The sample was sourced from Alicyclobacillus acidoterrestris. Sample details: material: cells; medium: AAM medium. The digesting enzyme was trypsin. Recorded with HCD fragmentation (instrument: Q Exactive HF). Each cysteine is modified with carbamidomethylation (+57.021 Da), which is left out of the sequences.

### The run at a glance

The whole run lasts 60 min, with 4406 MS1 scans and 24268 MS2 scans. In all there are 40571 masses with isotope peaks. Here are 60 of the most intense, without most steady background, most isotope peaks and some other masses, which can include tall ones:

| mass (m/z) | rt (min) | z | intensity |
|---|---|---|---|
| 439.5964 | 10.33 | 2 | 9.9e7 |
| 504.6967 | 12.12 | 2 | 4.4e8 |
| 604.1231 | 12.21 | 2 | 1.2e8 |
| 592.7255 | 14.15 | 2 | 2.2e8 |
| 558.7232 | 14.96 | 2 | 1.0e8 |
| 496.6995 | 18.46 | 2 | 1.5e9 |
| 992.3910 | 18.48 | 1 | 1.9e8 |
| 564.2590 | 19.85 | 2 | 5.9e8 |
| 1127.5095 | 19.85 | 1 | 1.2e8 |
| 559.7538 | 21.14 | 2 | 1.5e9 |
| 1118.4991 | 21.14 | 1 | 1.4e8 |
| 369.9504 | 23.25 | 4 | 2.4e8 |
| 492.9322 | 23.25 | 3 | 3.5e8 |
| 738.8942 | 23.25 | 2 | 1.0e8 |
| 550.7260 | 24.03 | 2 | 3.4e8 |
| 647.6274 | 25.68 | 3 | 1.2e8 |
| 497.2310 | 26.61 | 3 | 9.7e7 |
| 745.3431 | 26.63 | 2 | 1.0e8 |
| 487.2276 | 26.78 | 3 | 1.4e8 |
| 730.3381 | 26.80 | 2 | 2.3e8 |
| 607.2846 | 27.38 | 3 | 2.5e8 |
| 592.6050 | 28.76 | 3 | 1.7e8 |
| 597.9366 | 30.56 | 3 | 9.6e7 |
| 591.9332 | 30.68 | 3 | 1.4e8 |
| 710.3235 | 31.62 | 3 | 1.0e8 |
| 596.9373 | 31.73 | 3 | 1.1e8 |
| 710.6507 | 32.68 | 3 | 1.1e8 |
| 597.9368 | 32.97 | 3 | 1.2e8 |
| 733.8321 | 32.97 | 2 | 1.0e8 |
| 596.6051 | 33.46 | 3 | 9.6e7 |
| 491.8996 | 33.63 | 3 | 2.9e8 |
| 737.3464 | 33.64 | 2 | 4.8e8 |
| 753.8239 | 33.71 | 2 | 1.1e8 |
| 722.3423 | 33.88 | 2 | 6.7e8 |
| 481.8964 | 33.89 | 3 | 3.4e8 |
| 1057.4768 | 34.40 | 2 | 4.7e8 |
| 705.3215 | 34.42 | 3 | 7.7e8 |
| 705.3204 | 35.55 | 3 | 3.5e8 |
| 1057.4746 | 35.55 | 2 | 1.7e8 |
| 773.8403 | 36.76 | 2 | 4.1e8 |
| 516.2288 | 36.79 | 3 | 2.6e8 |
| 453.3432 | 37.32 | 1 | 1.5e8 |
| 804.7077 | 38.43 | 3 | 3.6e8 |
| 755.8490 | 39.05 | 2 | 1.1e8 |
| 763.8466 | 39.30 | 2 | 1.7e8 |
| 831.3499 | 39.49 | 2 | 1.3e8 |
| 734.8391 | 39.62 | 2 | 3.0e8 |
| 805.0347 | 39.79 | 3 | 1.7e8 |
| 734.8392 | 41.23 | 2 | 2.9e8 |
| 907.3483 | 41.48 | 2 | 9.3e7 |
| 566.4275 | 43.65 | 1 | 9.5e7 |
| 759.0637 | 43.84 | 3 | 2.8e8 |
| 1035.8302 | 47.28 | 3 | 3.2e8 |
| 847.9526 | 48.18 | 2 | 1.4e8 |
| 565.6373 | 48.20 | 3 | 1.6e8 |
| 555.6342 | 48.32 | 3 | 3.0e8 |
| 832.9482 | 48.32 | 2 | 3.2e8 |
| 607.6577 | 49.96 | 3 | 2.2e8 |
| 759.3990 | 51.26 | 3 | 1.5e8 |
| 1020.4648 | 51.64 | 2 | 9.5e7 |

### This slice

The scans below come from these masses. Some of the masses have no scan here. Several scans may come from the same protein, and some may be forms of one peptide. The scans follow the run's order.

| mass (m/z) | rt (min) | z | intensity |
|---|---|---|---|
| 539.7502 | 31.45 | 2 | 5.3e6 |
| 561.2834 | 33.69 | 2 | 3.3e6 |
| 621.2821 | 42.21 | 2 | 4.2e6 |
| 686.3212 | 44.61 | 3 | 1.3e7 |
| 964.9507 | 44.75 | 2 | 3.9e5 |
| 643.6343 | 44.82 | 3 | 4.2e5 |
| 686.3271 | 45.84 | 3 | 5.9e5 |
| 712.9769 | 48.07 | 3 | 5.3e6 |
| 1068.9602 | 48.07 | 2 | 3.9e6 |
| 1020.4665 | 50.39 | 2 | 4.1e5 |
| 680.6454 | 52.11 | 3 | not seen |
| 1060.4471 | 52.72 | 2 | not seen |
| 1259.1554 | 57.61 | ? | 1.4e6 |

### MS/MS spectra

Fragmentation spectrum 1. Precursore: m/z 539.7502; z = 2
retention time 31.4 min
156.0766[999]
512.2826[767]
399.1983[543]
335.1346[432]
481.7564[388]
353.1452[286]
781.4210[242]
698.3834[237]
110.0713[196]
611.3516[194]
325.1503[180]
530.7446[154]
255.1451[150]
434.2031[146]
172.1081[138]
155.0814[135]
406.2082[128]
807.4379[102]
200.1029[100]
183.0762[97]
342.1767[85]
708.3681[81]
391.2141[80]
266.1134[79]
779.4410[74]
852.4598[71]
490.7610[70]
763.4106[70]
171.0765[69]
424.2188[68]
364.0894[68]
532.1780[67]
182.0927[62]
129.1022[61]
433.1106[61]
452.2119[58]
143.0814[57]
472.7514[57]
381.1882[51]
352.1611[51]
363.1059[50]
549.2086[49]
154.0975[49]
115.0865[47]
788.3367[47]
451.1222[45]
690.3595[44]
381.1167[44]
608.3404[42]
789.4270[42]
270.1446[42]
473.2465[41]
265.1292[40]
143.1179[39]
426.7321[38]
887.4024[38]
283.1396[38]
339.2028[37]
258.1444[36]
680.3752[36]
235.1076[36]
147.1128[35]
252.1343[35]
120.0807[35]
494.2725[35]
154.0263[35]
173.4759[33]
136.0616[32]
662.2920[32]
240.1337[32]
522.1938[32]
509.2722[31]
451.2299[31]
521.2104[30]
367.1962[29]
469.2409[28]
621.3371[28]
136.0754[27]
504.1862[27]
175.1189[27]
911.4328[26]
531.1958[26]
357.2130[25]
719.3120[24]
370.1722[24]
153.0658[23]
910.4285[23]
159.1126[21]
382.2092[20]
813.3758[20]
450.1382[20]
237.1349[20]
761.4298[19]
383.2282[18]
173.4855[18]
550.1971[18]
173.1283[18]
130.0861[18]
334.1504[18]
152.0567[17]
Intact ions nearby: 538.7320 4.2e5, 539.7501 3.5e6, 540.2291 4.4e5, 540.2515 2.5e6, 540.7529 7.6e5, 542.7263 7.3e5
Fragment matches:
ion	m/z
y(1)	156.0766
y(2)	255.1451
y(3)	342.1767
y(4)	399.1983
y(5)	512.2826
y(6)	611.3516
y(7)	698.3834
b(2)	200.1029
b(3)	381.1167
y(2)-18	237.1349
y(4)-18	381.1882
y(5)-18	494.2725
y(7)-18	680.3752
y(8)-98	781.4210
y(8)-98^2	391.2141
y(9)-98	852.4598
y(9)-98^2	426.7321
b(2)-18	182.0927
b(2)-17	183.0762
b(3)-98	283.1396
b(3)-18	363.1059
b(3)-17	364.0894
b(4)-98	370.1722
b(4)-18	450.1382
b(4)-17	451.1222
b(5)-98	469.2409
b(5)-18	549.2086
b(6)-18	662.2920
b(7)-18	719.3120
a(2)	172.1081
parent-98^2	490.7610
parent-18^2	530.7446
internal-LGS-18	240.1337
internal-LGS	258.1444
internal-SVLG	357.2130
immonium H	110.0713
Best hit: QAT(+79.97)SVLGSVH
Confidence in the match: almost certain, 99%

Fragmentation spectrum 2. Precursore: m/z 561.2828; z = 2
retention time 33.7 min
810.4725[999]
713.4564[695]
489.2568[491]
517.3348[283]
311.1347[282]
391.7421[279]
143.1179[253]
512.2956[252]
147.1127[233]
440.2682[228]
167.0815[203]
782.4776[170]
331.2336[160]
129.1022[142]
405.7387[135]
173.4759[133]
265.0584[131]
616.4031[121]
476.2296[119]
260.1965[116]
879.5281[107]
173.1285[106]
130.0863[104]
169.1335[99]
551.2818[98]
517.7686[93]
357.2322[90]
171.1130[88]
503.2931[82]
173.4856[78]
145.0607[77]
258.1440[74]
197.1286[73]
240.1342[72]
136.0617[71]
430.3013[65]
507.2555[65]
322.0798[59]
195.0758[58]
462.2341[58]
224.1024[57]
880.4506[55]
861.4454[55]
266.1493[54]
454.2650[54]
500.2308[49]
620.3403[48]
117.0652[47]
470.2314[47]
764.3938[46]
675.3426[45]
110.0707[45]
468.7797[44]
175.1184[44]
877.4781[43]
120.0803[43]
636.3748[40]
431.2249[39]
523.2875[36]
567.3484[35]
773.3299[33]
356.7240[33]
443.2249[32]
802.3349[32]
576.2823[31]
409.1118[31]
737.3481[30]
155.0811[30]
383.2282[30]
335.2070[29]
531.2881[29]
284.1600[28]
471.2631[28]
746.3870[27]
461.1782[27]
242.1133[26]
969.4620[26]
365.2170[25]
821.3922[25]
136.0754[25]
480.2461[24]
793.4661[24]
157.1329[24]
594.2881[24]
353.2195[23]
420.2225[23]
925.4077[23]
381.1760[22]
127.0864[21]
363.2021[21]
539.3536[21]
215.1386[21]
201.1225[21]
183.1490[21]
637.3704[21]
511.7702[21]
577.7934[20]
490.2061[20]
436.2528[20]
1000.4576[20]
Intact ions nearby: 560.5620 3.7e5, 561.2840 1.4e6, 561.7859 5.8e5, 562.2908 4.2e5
Fragment matches:
ion	m/z
y(1)	147.1127
y(2)	260.1965
y(3)	331.2336
y(4)	430.3013
y(5)	517.3348
y(6)	616.4031
y(7)	713.4564
y(7)^2	357.2322
y(8)	880.4506
y(9)^2	489.2568
y(10)^2	517.7686
b(2)	145.0607
b(3)	242.1133
b(4)	409.1118
y(1)-18	129.1022
y(1)-17	130.0863
y(8)-98	782.4776
y(8)-98^2	391.7421
y(9)-98	879.5281
y(9)-98^2	440.2682
y(10)-98^2	468.7797
b(3)-18	224.1024
b(4)-98	311.1347
b(6)-98	507.2555
b(7)-98	594.2881
b(8)-18	773.3299
b(9)-98	764.3938
b(10)-98	877.4781
a(2)	117.0652
parent-98^2	512.2956
internal-GP-28	127.0864
internal-VA-28	143.1179
internal-GP	155.0811
internal-PV-28	169.1335
internal-VA	171.1130
internal-PV	197.1286
internal-SVA-18	240.1342
internal-SVA	258.1440
internal-PS(+79.97)	265.0584
internal-PVS-18	266.1493
internal-PVS	284.1600
internal-GPS(+79.97)	322.0798
internal-PVSV	383.2282
internal-PVSVA	454.2650
internal-PS(+79.97)PV	461.1782
internal-PVSVAL	567.3484
Best hit: SGPS(+79.97)PVSVALK
Confidence in the match: almost certain, 99%

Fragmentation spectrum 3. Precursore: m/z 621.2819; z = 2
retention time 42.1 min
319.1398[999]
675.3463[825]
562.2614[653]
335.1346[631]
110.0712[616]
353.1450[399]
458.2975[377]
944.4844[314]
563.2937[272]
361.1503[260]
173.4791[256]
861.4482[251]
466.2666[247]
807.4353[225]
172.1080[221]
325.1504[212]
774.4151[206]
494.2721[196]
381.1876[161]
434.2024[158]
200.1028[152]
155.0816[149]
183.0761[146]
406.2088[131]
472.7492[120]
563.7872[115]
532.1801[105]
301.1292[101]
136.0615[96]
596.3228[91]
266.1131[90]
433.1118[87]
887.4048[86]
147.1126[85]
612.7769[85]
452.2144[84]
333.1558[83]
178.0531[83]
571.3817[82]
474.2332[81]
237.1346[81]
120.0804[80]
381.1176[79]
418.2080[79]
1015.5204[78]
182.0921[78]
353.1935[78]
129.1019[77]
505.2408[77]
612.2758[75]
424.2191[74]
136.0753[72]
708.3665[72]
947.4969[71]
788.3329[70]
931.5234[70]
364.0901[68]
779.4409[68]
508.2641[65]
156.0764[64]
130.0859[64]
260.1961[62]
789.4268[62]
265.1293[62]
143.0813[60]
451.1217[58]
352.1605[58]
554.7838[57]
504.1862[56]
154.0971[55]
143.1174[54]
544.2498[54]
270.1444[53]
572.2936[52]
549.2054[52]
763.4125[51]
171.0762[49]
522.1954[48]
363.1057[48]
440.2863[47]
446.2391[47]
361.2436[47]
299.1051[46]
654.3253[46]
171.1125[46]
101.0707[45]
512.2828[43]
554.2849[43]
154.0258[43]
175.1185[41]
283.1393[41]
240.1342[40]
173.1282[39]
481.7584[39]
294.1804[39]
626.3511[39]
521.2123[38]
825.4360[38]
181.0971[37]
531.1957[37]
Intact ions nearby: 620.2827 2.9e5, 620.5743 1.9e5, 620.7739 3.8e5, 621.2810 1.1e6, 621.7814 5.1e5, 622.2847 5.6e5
Against scan 1, this peptide measures about 163.06 Da heavier. Recurring here: scan 1's b(2) and b(3). Moved by the same mass: that scan's y(1) to 319.1398 (y(2) here), y(2) to 418.2080 (y(3) here), y(3) to 505.2408 (y(4) here), y(4) to 562.2614 (y(5) here), y(5) to 675.3463 (y(6) here).
Fragment matches:
ion	m/z
y(2)	319.1398
y(3)	418.2080
y(4)	505.2408
y(5)	562.2614
y(6)	675.3463
y(7)	774.4151
y(8)	861.4482
b(2)	200.1028
b(3)	381.1176
y(2)-18	301.1292
y(5)-18	544.2498
y(9)-98	944.4844
y(9)-98^2	472.7492
y(10)-98	1015.5204
y(10)-98^2	508.2641
b(2)-18	182.0921
b(2)-17	183.0761
b(3)-98	283.1393
b(3)-18	363.1057
b(3)-17	364.0901
b(4)-17	451.1217
b(5)-18	549.2054
b(10)-98^2	481.7584
a(1)	101.0707
a(2)	172.1080
parent-98^2	572.2936
parent-18^2	612.2758
internal-LG-28	143.1174
internal-LG	171.1125
internal-VH	237.1346
internal-GSVH	381.1876
immonium H	110.0712
immonium Y	136.0753
parent-18^2 iso1	612.7769
Best hit: QAT(+79.97)SVLGSVHY
Confidence in the match: almost certain, 99%

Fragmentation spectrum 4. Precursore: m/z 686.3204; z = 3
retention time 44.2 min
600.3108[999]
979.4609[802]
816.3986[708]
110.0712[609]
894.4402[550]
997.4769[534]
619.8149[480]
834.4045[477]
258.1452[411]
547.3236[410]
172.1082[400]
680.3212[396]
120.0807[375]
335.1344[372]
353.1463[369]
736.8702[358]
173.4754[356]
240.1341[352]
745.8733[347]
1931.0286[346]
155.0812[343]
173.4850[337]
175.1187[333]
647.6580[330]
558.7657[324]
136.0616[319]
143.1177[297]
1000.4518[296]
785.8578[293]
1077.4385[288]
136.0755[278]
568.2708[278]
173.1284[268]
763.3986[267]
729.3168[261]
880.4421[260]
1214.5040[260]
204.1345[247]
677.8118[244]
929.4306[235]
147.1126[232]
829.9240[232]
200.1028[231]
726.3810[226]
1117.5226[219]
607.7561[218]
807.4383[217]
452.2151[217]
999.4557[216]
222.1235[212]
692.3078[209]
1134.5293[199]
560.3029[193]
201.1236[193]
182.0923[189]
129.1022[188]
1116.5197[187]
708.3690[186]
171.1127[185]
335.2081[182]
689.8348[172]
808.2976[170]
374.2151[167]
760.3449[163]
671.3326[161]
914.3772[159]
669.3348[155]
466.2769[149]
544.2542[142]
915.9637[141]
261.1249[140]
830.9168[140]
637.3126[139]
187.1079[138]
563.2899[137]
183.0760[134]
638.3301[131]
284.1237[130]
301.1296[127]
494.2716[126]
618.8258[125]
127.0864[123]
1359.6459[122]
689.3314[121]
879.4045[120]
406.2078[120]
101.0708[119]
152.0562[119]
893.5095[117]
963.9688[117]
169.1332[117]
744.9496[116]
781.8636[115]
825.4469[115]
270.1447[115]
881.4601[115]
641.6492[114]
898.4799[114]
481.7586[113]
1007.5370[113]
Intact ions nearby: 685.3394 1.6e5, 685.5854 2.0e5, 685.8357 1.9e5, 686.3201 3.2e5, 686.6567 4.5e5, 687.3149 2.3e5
Fragment matches:
ion	m/z
y(1)	175.1187
y(3)	374.2151
y(5)	600.3108
y(7)	914.3772
y(8)	1077.4385
y(9)	1214.5040
y(9)^2	607.7561
y(13)^2	785.8578
y(16)^2	929.4306
b(2)	200.1028
y(6)-98	669.3348
y(7)-98	816.3986
y(8)-98	979.4609
y(9)-98	1116.5197
y(9)-98^2	558.7657
y(13)-98^2	736.8702
y(15)-98^2	829.9240
y(16)-98^2	880.4421
y(17)-98^2	915.9637
b(2)-18	182.0923
b(2)-17	183.0760
b(3)-17	284.1237
b(8)-18	726.3810
b(9)-18	825.4469
b(10)-18^2	481.7586
b(11)-18^2	563.2899
b(12)-17^2	637.3126
a(1)	101.0708
a(2)	172.1082
parent-18^3	680.3212
internal-LG-28	143.1177
internal-LG	171.1127
internal-SV	187.1079
internal-LGS-18	240.1341
internal-LGS	258.1452
internal-HY	301.1296
immonium H	110.0712
immonium F	120.0807
immonium Y	136.0755
y(9)-98 iso1	1117.5226
Best hit: QATSVLGSVHYFS(+79.97)PEQAR
Confidence in the match: almost certain, 99%

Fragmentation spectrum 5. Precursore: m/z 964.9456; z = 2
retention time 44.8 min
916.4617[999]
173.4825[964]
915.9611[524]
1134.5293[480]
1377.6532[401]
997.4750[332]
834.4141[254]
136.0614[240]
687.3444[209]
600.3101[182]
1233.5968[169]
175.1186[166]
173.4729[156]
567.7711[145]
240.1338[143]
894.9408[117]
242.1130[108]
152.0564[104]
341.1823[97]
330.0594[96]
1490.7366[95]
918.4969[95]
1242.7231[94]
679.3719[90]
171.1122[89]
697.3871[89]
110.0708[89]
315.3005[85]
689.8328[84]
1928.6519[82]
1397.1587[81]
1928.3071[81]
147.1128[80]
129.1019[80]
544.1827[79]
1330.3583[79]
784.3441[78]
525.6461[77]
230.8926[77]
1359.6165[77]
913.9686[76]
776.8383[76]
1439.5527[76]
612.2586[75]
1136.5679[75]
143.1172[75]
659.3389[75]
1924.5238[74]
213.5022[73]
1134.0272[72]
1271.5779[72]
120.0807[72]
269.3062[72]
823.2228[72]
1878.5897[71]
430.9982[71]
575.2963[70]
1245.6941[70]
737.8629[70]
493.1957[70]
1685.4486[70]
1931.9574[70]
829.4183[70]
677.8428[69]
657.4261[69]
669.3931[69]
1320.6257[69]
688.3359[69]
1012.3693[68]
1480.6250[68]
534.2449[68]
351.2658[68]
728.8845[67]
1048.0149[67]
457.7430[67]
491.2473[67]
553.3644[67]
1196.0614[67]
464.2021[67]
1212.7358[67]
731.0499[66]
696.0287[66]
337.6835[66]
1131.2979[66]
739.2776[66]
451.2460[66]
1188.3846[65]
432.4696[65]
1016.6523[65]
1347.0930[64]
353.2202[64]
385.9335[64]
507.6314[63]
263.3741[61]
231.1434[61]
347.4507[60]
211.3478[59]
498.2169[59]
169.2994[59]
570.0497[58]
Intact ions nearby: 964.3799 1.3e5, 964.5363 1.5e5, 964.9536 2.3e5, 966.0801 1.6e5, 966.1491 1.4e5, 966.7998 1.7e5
Fragment matches:
ion	m/z
y(1)	175.1186
y(5)	600.3101
y(6)	687.3444
y(7)	834.4141
y(8)	997.4750
y(9)	1134.5293
y(9)^2	567.7711
y(10)	1233.5968
y(11)	1320.6257
y(12)	1377.6532
y(13)	1490.7366
b(3)-98	242.1130
b(4)-98	341.1823
b(8)-98	697.3871
parent-98^2	915.9611
immonium H	110.0708
immonium F	120.0807
parent-98^2 iso1	916.4617
Best hit: ATS(+79.97)VLGSVHYFSPEQAR
Confidence in the match: more likely than not, 70%
Not ruled out: AT(+79.97)SVLGSVHYFSPEQAR (less likely, 25%)
Same sequence; the site is what is uncertain.

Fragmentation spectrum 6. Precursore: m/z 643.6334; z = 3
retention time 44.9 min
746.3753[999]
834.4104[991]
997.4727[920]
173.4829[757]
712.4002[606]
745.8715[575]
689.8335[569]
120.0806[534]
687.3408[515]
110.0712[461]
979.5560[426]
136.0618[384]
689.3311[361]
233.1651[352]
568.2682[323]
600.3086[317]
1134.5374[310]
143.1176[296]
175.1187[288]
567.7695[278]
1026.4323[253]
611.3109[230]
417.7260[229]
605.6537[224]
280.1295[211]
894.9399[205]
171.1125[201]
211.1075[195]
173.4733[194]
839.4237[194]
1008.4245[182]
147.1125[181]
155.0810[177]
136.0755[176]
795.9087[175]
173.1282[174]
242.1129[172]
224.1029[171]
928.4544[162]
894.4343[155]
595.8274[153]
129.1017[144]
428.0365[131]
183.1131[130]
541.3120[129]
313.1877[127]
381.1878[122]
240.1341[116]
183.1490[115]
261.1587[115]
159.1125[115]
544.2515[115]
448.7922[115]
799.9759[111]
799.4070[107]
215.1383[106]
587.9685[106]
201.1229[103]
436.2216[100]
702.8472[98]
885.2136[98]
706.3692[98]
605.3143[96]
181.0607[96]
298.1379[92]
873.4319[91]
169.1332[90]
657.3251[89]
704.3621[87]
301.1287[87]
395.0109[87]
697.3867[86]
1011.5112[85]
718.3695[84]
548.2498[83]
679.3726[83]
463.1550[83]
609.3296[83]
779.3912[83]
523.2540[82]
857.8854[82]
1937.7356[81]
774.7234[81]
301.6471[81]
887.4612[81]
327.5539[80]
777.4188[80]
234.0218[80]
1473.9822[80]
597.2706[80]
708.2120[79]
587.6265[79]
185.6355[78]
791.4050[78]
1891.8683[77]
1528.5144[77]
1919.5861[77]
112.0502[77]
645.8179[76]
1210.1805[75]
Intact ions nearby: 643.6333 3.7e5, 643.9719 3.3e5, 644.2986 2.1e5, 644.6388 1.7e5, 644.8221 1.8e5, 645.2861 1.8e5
Fragment matches:
ion	m/z
y(1)	175.1187
y(5)	600.3086
y(6)	687.3408
y(7)	834.4104
y(8)	997.4727
y(9)	1134.5374
y(9)^2	567.7695
y(12)^2	689.3311
y(13)^2	745.8715
b(10)^2	548.2498
b(2)-98	155.0810
b(3)-98	242.1129
b(8)-98	697.3867
b(9)-98^2	417.7260
internal-GSVH	381.1878
immonium H	110.0712
immonium F	120.0806
immonium Y	136.0755
y(9)^2 iso1	568.2682
y(12)^2 iso1	689.8335
y(13)^2 iso1	746.3753
Best hit: AT(+79.97)SVLGSVHYFSPEQAR
Confidence in the match: more likely than not, 75%
Not ruled out: ATS(+79.97)VLGSVHYFSPEQAR (less likely, 25%)
Same sequence; the site is what is uncertain.

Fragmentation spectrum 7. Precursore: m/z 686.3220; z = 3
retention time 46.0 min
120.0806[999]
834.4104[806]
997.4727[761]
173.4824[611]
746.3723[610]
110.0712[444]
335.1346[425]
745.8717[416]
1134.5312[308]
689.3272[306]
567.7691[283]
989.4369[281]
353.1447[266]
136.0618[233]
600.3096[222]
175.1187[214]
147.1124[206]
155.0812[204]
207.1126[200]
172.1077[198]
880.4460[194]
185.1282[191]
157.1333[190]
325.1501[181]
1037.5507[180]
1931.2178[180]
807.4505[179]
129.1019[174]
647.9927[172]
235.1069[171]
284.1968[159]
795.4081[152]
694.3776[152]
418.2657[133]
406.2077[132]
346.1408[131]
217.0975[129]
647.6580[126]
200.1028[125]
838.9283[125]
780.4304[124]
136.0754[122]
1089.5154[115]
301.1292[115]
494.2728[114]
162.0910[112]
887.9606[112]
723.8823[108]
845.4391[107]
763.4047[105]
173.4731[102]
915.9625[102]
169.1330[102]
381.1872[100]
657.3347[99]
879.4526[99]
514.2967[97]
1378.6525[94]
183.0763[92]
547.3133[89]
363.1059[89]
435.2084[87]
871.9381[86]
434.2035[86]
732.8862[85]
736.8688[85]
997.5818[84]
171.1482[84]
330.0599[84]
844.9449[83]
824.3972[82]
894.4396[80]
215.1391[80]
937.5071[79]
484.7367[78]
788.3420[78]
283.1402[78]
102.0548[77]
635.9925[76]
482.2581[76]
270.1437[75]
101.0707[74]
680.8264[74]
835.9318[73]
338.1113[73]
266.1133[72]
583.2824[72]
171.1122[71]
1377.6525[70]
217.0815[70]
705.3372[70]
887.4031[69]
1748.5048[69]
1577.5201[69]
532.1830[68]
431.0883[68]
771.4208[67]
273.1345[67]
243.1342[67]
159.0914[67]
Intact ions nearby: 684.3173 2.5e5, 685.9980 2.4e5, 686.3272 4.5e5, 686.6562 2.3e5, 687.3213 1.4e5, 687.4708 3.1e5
The same precursor as scan 4, but 2 min later. A modification may sit on another residue here, which would move the fragments between the two sites. Recurring here: that scan's b(2), y(1) and y(5).
Fragment matches:
ion	m/z
y(1)	175.1187
y(5)	600.3096
y(7)	834.4104
y(8)	997.4727
y(9)	1134.5312
y(9)^2	567.7691
y(12)	1377.6525
y(12)^2	689.3272
y(13)^2	745.8717
y(14)^2	795.4081
y(15)^2	838.9283
b(2)	200.1028
y(5)-17	583.2824
y(13)-18^2	736.8688
y(16)-98^2	880.4460
y(17)-98^2	915.9625
b(2)-17	183.0763
b(3)-98	283.1402
b(3)-18	363.1059
a(1)	101.0707
a(2)	172.1077
internal-GSVH	381.1872
immonium E	102.0548
immonium H	110.0712
immonium F	120.0806
immonium Y	136.0754
y(13)^2 iso1	746.3723
y(12) iso1	1378.6525
Best hit: QAT(+79.97)SVLGSVHYFSPEQAR
Confidence in the match: highly likely, 95%
Not ruled out: QATS(+79.97)VLGSVHYFSPEQAR (less likely, 5%)
Same sequence; the site is what is uncertain.

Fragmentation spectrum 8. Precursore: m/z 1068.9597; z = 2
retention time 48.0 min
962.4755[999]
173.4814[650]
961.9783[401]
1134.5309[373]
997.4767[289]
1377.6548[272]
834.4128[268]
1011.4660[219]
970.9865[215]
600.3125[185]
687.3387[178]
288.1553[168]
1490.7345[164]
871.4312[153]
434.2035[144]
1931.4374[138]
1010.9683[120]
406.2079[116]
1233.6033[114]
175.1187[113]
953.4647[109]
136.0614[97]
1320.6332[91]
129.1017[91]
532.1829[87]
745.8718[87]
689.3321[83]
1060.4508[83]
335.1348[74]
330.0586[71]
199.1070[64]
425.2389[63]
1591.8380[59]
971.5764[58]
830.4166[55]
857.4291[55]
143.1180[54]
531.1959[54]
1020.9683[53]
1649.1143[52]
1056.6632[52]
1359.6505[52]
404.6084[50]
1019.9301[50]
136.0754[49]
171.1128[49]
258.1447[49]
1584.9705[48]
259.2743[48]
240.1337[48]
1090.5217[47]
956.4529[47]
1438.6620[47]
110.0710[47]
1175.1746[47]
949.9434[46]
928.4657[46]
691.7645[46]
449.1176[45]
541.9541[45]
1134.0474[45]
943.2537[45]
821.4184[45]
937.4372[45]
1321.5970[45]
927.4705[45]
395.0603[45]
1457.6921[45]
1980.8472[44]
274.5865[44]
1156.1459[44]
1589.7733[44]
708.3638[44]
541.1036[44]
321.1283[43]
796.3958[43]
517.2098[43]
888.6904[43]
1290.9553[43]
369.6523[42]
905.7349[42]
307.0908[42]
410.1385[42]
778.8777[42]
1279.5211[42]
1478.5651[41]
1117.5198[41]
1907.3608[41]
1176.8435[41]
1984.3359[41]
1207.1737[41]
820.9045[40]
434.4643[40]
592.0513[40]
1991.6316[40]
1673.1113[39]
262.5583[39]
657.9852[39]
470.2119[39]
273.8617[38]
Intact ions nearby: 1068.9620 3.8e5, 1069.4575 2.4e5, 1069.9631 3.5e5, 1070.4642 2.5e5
Against scan 7, this peptide measures about 79.96 Da heavier. The peaks in common include that scan's y(1), y(5), y(7), y(8), y(9), y(12), y(12)^2 and y(13)^2.
Fragment matches:
ion	m/z
y(1)	175.1187
y(5)	600.3125
y(6)	687.3387
y(7)	834.4128
y(8)	997.4767
y(9)	1134.5309
y(10)	1233.6033
y(11)	1320.6332
y(12)	1377.6548
y(12)^2	689.3321
y(13)	1490.7345
y(13)^2	745.8718
y(12)-18	1359.6505
parent-17^2	1060.4508
internal-LGS-18	240.1337
internal-LGS	258.1447
immonium H	110.0710
immonium Y	136.0754
Best hit: QAT(+79.97)S(+79.97)VLGSVHYFSPEQAR
Confidence in the match: almost certain, 99%

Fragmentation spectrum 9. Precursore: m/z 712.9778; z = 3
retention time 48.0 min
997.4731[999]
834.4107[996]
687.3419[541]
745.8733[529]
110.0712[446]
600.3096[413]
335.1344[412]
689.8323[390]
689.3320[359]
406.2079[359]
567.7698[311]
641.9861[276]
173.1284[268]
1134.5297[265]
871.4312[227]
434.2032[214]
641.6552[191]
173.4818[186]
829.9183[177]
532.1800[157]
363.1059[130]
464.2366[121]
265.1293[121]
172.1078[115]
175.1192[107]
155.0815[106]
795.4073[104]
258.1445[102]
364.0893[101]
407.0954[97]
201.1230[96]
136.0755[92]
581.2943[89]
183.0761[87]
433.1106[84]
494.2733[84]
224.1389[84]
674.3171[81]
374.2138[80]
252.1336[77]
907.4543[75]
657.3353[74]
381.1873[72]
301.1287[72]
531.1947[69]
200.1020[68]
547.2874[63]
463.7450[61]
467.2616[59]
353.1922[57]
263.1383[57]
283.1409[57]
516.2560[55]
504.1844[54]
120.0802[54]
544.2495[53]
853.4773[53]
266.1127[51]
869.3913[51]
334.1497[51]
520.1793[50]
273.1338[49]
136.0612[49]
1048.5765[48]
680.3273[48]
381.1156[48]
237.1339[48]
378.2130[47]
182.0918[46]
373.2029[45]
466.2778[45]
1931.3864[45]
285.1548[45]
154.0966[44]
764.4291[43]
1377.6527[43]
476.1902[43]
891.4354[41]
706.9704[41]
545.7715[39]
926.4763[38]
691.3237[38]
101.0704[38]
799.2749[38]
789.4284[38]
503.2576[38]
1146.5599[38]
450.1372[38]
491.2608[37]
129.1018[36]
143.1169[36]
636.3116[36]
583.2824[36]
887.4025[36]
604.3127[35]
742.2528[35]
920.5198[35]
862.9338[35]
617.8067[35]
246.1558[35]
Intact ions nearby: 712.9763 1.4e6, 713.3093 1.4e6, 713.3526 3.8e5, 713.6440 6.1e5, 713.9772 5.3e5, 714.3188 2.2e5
Same neutral mass as scan 8, at another charge and at about the same time. Recurring here: that scan's y(5), y(6), y(7), y(8), y(9), y(12), y(12)^2 and y(13)^2.
Fragment matches:
ion	m/z
y(1)	175.1192
y(2)	246.1558
y(3)	374.2138
y(4)	503.2576
y(4)^2	252.1336
y(5)	600.3096
y(6)	687.3419
y(7)	834.4107
y(8)	997.4731
y(9)	1134.5297
y(9)^2	567.7698
y(12)	1377.6527
y(12)^2	689.3320
y(13)^2	745.8733
y(14)^2	795.4073
b(2)	200.1020
b(3)	381.1156
y(5)-17	583.2824
y(15)-98^2	829.9183
b(2)-18	182.0918
b(2)-17	183.0761
b(3)-98	283.1409
b(3)-18	363.1059
b(3)-17	364.0893
b(4)-98	450.1372
b(6)-18	742.2528
b(7)-18	799.2749
a(1)	101.0704
a(2)	172.1078
parent-18^3	706.9704
internal-VH	237.1339
internal-LGS	258.1445
internal-HY-28	273.1338
internal-HY	301.1287
internal-GSVH	381.1873
immonium H	110.0712
immonium F	120.0802
immonium Y	136.0755
y(12)^2 iso1	689.8323
Best hit: QAT(+79.97)S(+79.97)VLGSVHYFSPEQAR
Confidence in the match: almost certain, 99%

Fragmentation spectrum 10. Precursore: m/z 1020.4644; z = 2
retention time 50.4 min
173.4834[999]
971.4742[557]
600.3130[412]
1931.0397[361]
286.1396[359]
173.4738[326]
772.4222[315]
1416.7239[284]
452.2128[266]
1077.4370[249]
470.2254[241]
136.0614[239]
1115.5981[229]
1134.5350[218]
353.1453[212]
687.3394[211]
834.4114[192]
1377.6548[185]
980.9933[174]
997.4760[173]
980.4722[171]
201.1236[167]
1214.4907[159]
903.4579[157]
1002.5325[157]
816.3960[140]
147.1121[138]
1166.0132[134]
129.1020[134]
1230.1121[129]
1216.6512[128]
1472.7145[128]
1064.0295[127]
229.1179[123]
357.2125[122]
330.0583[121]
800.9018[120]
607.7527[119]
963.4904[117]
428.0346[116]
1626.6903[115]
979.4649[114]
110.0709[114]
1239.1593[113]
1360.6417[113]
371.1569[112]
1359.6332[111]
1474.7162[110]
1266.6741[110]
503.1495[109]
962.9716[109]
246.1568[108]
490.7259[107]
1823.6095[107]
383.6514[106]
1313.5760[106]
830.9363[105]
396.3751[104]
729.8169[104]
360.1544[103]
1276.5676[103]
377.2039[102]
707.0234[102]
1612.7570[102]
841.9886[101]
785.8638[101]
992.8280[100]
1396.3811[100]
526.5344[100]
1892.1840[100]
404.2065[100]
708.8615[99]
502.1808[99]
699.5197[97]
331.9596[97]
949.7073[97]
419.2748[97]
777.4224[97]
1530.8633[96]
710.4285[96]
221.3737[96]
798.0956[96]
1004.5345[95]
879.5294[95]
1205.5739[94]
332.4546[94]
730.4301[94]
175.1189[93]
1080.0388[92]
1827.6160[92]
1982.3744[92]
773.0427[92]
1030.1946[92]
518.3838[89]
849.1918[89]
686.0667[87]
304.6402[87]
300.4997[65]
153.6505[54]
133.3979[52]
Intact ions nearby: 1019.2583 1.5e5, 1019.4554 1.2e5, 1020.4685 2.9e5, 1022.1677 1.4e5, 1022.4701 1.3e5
Compared with scan 4, this peptide measures about 17.03 Da lighter. Recurring here: scan 4's y(1), y(5), y(8), y(9), y(9)^2 and y(13)^2.
Fragment matches:
ion	m/z
y(1)	175.1189
y(2)	246.1568
y(5)	600.3130
y(8)	1077.4370
y(9)	1214.4907
y(9)^2	607.7527
y(10)	1313.5760
y(13)^2	785.8638
b(4)	371.1569
b(5)	470.2254
b(10)	963.4904
y(7)-98	816.3960
y(8)-98	979.4649
y(12)-98	1359.6332
y(13)-98	1472.7145
b(4)-18	353.1453
b(5)-18	452.2128
parent-98^2	971.4742
internal-SVLG	357.2125
immonium H	110.0709
y(12)-98 iso1	1360.6417
Best hit: (-17.03)-QATSVLGSVHYFS(+79.97)PEQAR
Confidence in the match: about even, 60%
Not ruled out: (-17.03)-QATSVLGSVHY(+79.97)FSPEQAR (less likely, 30%)
Same sequence; the site is what is uncertain.

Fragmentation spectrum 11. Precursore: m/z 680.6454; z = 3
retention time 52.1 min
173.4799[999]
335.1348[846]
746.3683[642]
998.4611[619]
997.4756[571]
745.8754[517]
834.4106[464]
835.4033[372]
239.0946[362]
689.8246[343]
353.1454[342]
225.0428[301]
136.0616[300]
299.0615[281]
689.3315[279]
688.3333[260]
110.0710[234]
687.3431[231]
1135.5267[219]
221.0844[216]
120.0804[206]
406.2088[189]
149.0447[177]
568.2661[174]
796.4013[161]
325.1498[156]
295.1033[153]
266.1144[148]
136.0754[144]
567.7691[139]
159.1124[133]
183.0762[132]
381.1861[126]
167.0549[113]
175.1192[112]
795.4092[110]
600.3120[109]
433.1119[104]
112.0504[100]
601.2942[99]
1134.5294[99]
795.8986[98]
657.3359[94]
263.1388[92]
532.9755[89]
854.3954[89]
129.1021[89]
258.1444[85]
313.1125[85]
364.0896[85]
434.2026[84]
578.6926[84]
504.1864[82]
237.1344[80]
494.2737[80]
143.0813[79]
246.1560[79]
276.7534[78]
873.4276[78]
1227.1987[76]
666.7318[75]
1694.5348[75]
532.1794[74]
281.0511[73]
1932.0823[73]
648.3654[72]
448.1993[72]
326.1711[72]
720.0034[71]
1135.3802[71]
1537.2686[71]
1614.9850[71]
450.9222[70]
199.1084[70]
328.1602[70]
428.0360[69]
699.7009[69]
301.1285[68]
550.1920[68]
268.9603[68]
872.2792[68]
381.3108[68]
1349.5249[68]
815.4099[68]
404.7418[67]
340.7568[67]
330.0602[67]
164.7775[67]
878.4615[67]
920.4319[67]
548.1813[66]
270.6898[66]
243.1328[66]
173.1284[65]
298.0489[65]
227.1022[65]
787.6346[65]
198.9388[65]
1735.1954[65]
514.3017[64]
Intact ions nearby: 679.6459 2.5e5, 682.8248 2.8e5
Against scan 4, the neutral mass is about 17.02 Da lighter. The peaks in common include scan 4's y(1) and y(5). Moved by the same mass: that scan's b(2) to 183.0762.
Fragment matches:
ion	m/z
y(1)	175.1192
y(2)	246.1560
y(5)	600.3120
y(6)	687.3431
y(7)	834.4106
y(8)	997.4756
y(9)	1134.5294
y(9)^2	567.7691
y(12)^2	689.3315
y(13)^2	745.8754
y(14)^2	795.4092
b(2)	183.0762
b(3)	364.0896
b(5)	550.1920
y(16)-18^2	920.4319
b(3)-98	266.1144
b(4)-98	353.1454
b(4)-18	433.1119
b(5)-18	532.1794
internal-LGS	258.1444
internal-GSVH	381.1861
internal-HYF	448.1993
immonium H	110.0710
immonium F	120.0804
immonium Y	136.0754
y(9)^2 iso1	568.2661
Best hit: (-17.03)-QAT(+79.97)SVLGSVHYFSPEQAR
Confidence in the match: highly likely, 95%

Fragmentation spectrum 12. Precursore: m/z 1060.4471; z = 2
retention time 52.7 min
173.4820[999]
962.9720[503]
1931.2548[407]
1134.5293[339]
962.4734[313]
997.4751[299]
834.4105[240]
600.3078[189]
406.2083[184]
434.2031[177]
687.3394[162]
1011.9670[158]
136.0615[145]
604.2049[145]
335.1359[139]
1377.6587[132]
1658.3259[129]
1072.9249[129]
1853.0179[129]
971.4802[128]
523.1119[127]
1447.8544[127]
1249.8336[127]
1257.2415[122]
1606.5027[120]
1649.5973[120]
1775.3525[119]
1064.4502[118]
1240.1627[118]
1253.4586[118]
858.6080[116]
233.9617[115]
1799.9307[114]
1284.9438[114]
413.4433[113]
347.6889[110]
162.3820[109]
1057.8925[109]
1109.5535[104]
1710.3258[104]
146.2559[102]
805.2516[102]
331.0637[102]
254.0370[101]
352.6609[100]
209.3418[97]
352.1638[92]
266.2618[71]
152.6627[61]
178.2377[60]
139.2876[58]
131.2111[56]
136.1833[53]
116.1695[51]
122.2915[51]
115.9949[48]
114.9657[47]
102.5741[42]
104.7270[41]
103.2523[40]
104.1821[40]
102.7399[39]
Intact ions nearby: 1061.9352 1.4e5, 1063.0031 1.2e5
Compared with scan 11, the neutral mass is about 79.97 Da heavier. Recurring here: that scan's y(5), y(6), y(7), y(8) and y(9).
Fragment matches:
ion	m/z
y(5)	600.3078
y(6)	687.3394
y(7)	834.4105
y(8)	997.4751
y(9)	1134.5293
y(12)	1377.6587
Best hit: (-17.03)-QAT(+79.97)S(+79.97)VLGSVHYFSPEQAR
Confidence in the match: highly likely, 90%

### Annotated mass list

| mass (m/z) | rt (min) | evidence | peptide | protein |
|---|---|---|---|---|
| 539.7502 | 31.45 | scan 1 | QAT(+79.97)SVLGSVH | pknB |
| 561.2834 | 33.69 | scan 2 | SGPS(+79.97)PVSVALK | pknB |
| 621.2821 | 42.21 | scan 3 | QAT(+79.97)SVLGSVHY | pknB |
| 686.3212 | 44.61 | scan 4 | QATSVLGSVHYFS(+79.97)PEQAR | pknB |
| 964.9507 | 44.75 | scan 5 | ATS(+79.97)VLGSVHYFSPEQAR (site uncertain) | pknB |
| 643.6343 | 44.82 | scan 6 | AT(+79.97)SVLGSVHYFSPEQAR (site uncertain) | pknB |
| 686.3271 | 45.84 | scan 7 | QAT(+79.97)SVLGSVHYFSPEQAR (site uncertain) | pknB |
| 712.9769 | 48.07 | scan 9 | QAT(+79.97)S(+79.97)VLGSVHYFSPEQAR | pknB |
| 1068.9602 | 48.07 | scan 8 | QAT(+79.97)S(+79.97)VLGSVHYFSPEQAR | pknB |
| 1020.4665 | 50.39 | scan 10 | (-17.03)-QATSVLGSVHYFS(+79.97)PEQAR (site uncertain) | pknB |
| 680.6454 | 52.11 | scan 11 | (-17.03)-QAT(+79.97)SVLGSVHYFSPEQAR | pknB |
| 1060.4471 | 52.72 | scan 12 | (-17.03)-QAT(+79.97)S(+79.97)VLGSVHYFSPEQAR | pknB |
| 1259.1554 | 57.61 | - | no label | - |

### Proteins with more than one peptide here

- Scans 1, 2, 3, 4, 5, 6, 7, 8, 9, 10, 11 and 12: 5 peptides of Serine/threonine-protein kinase PrkC (pknB, T0DQ25). These scans cover residues 167-184 and 212-222 of its 675 residues.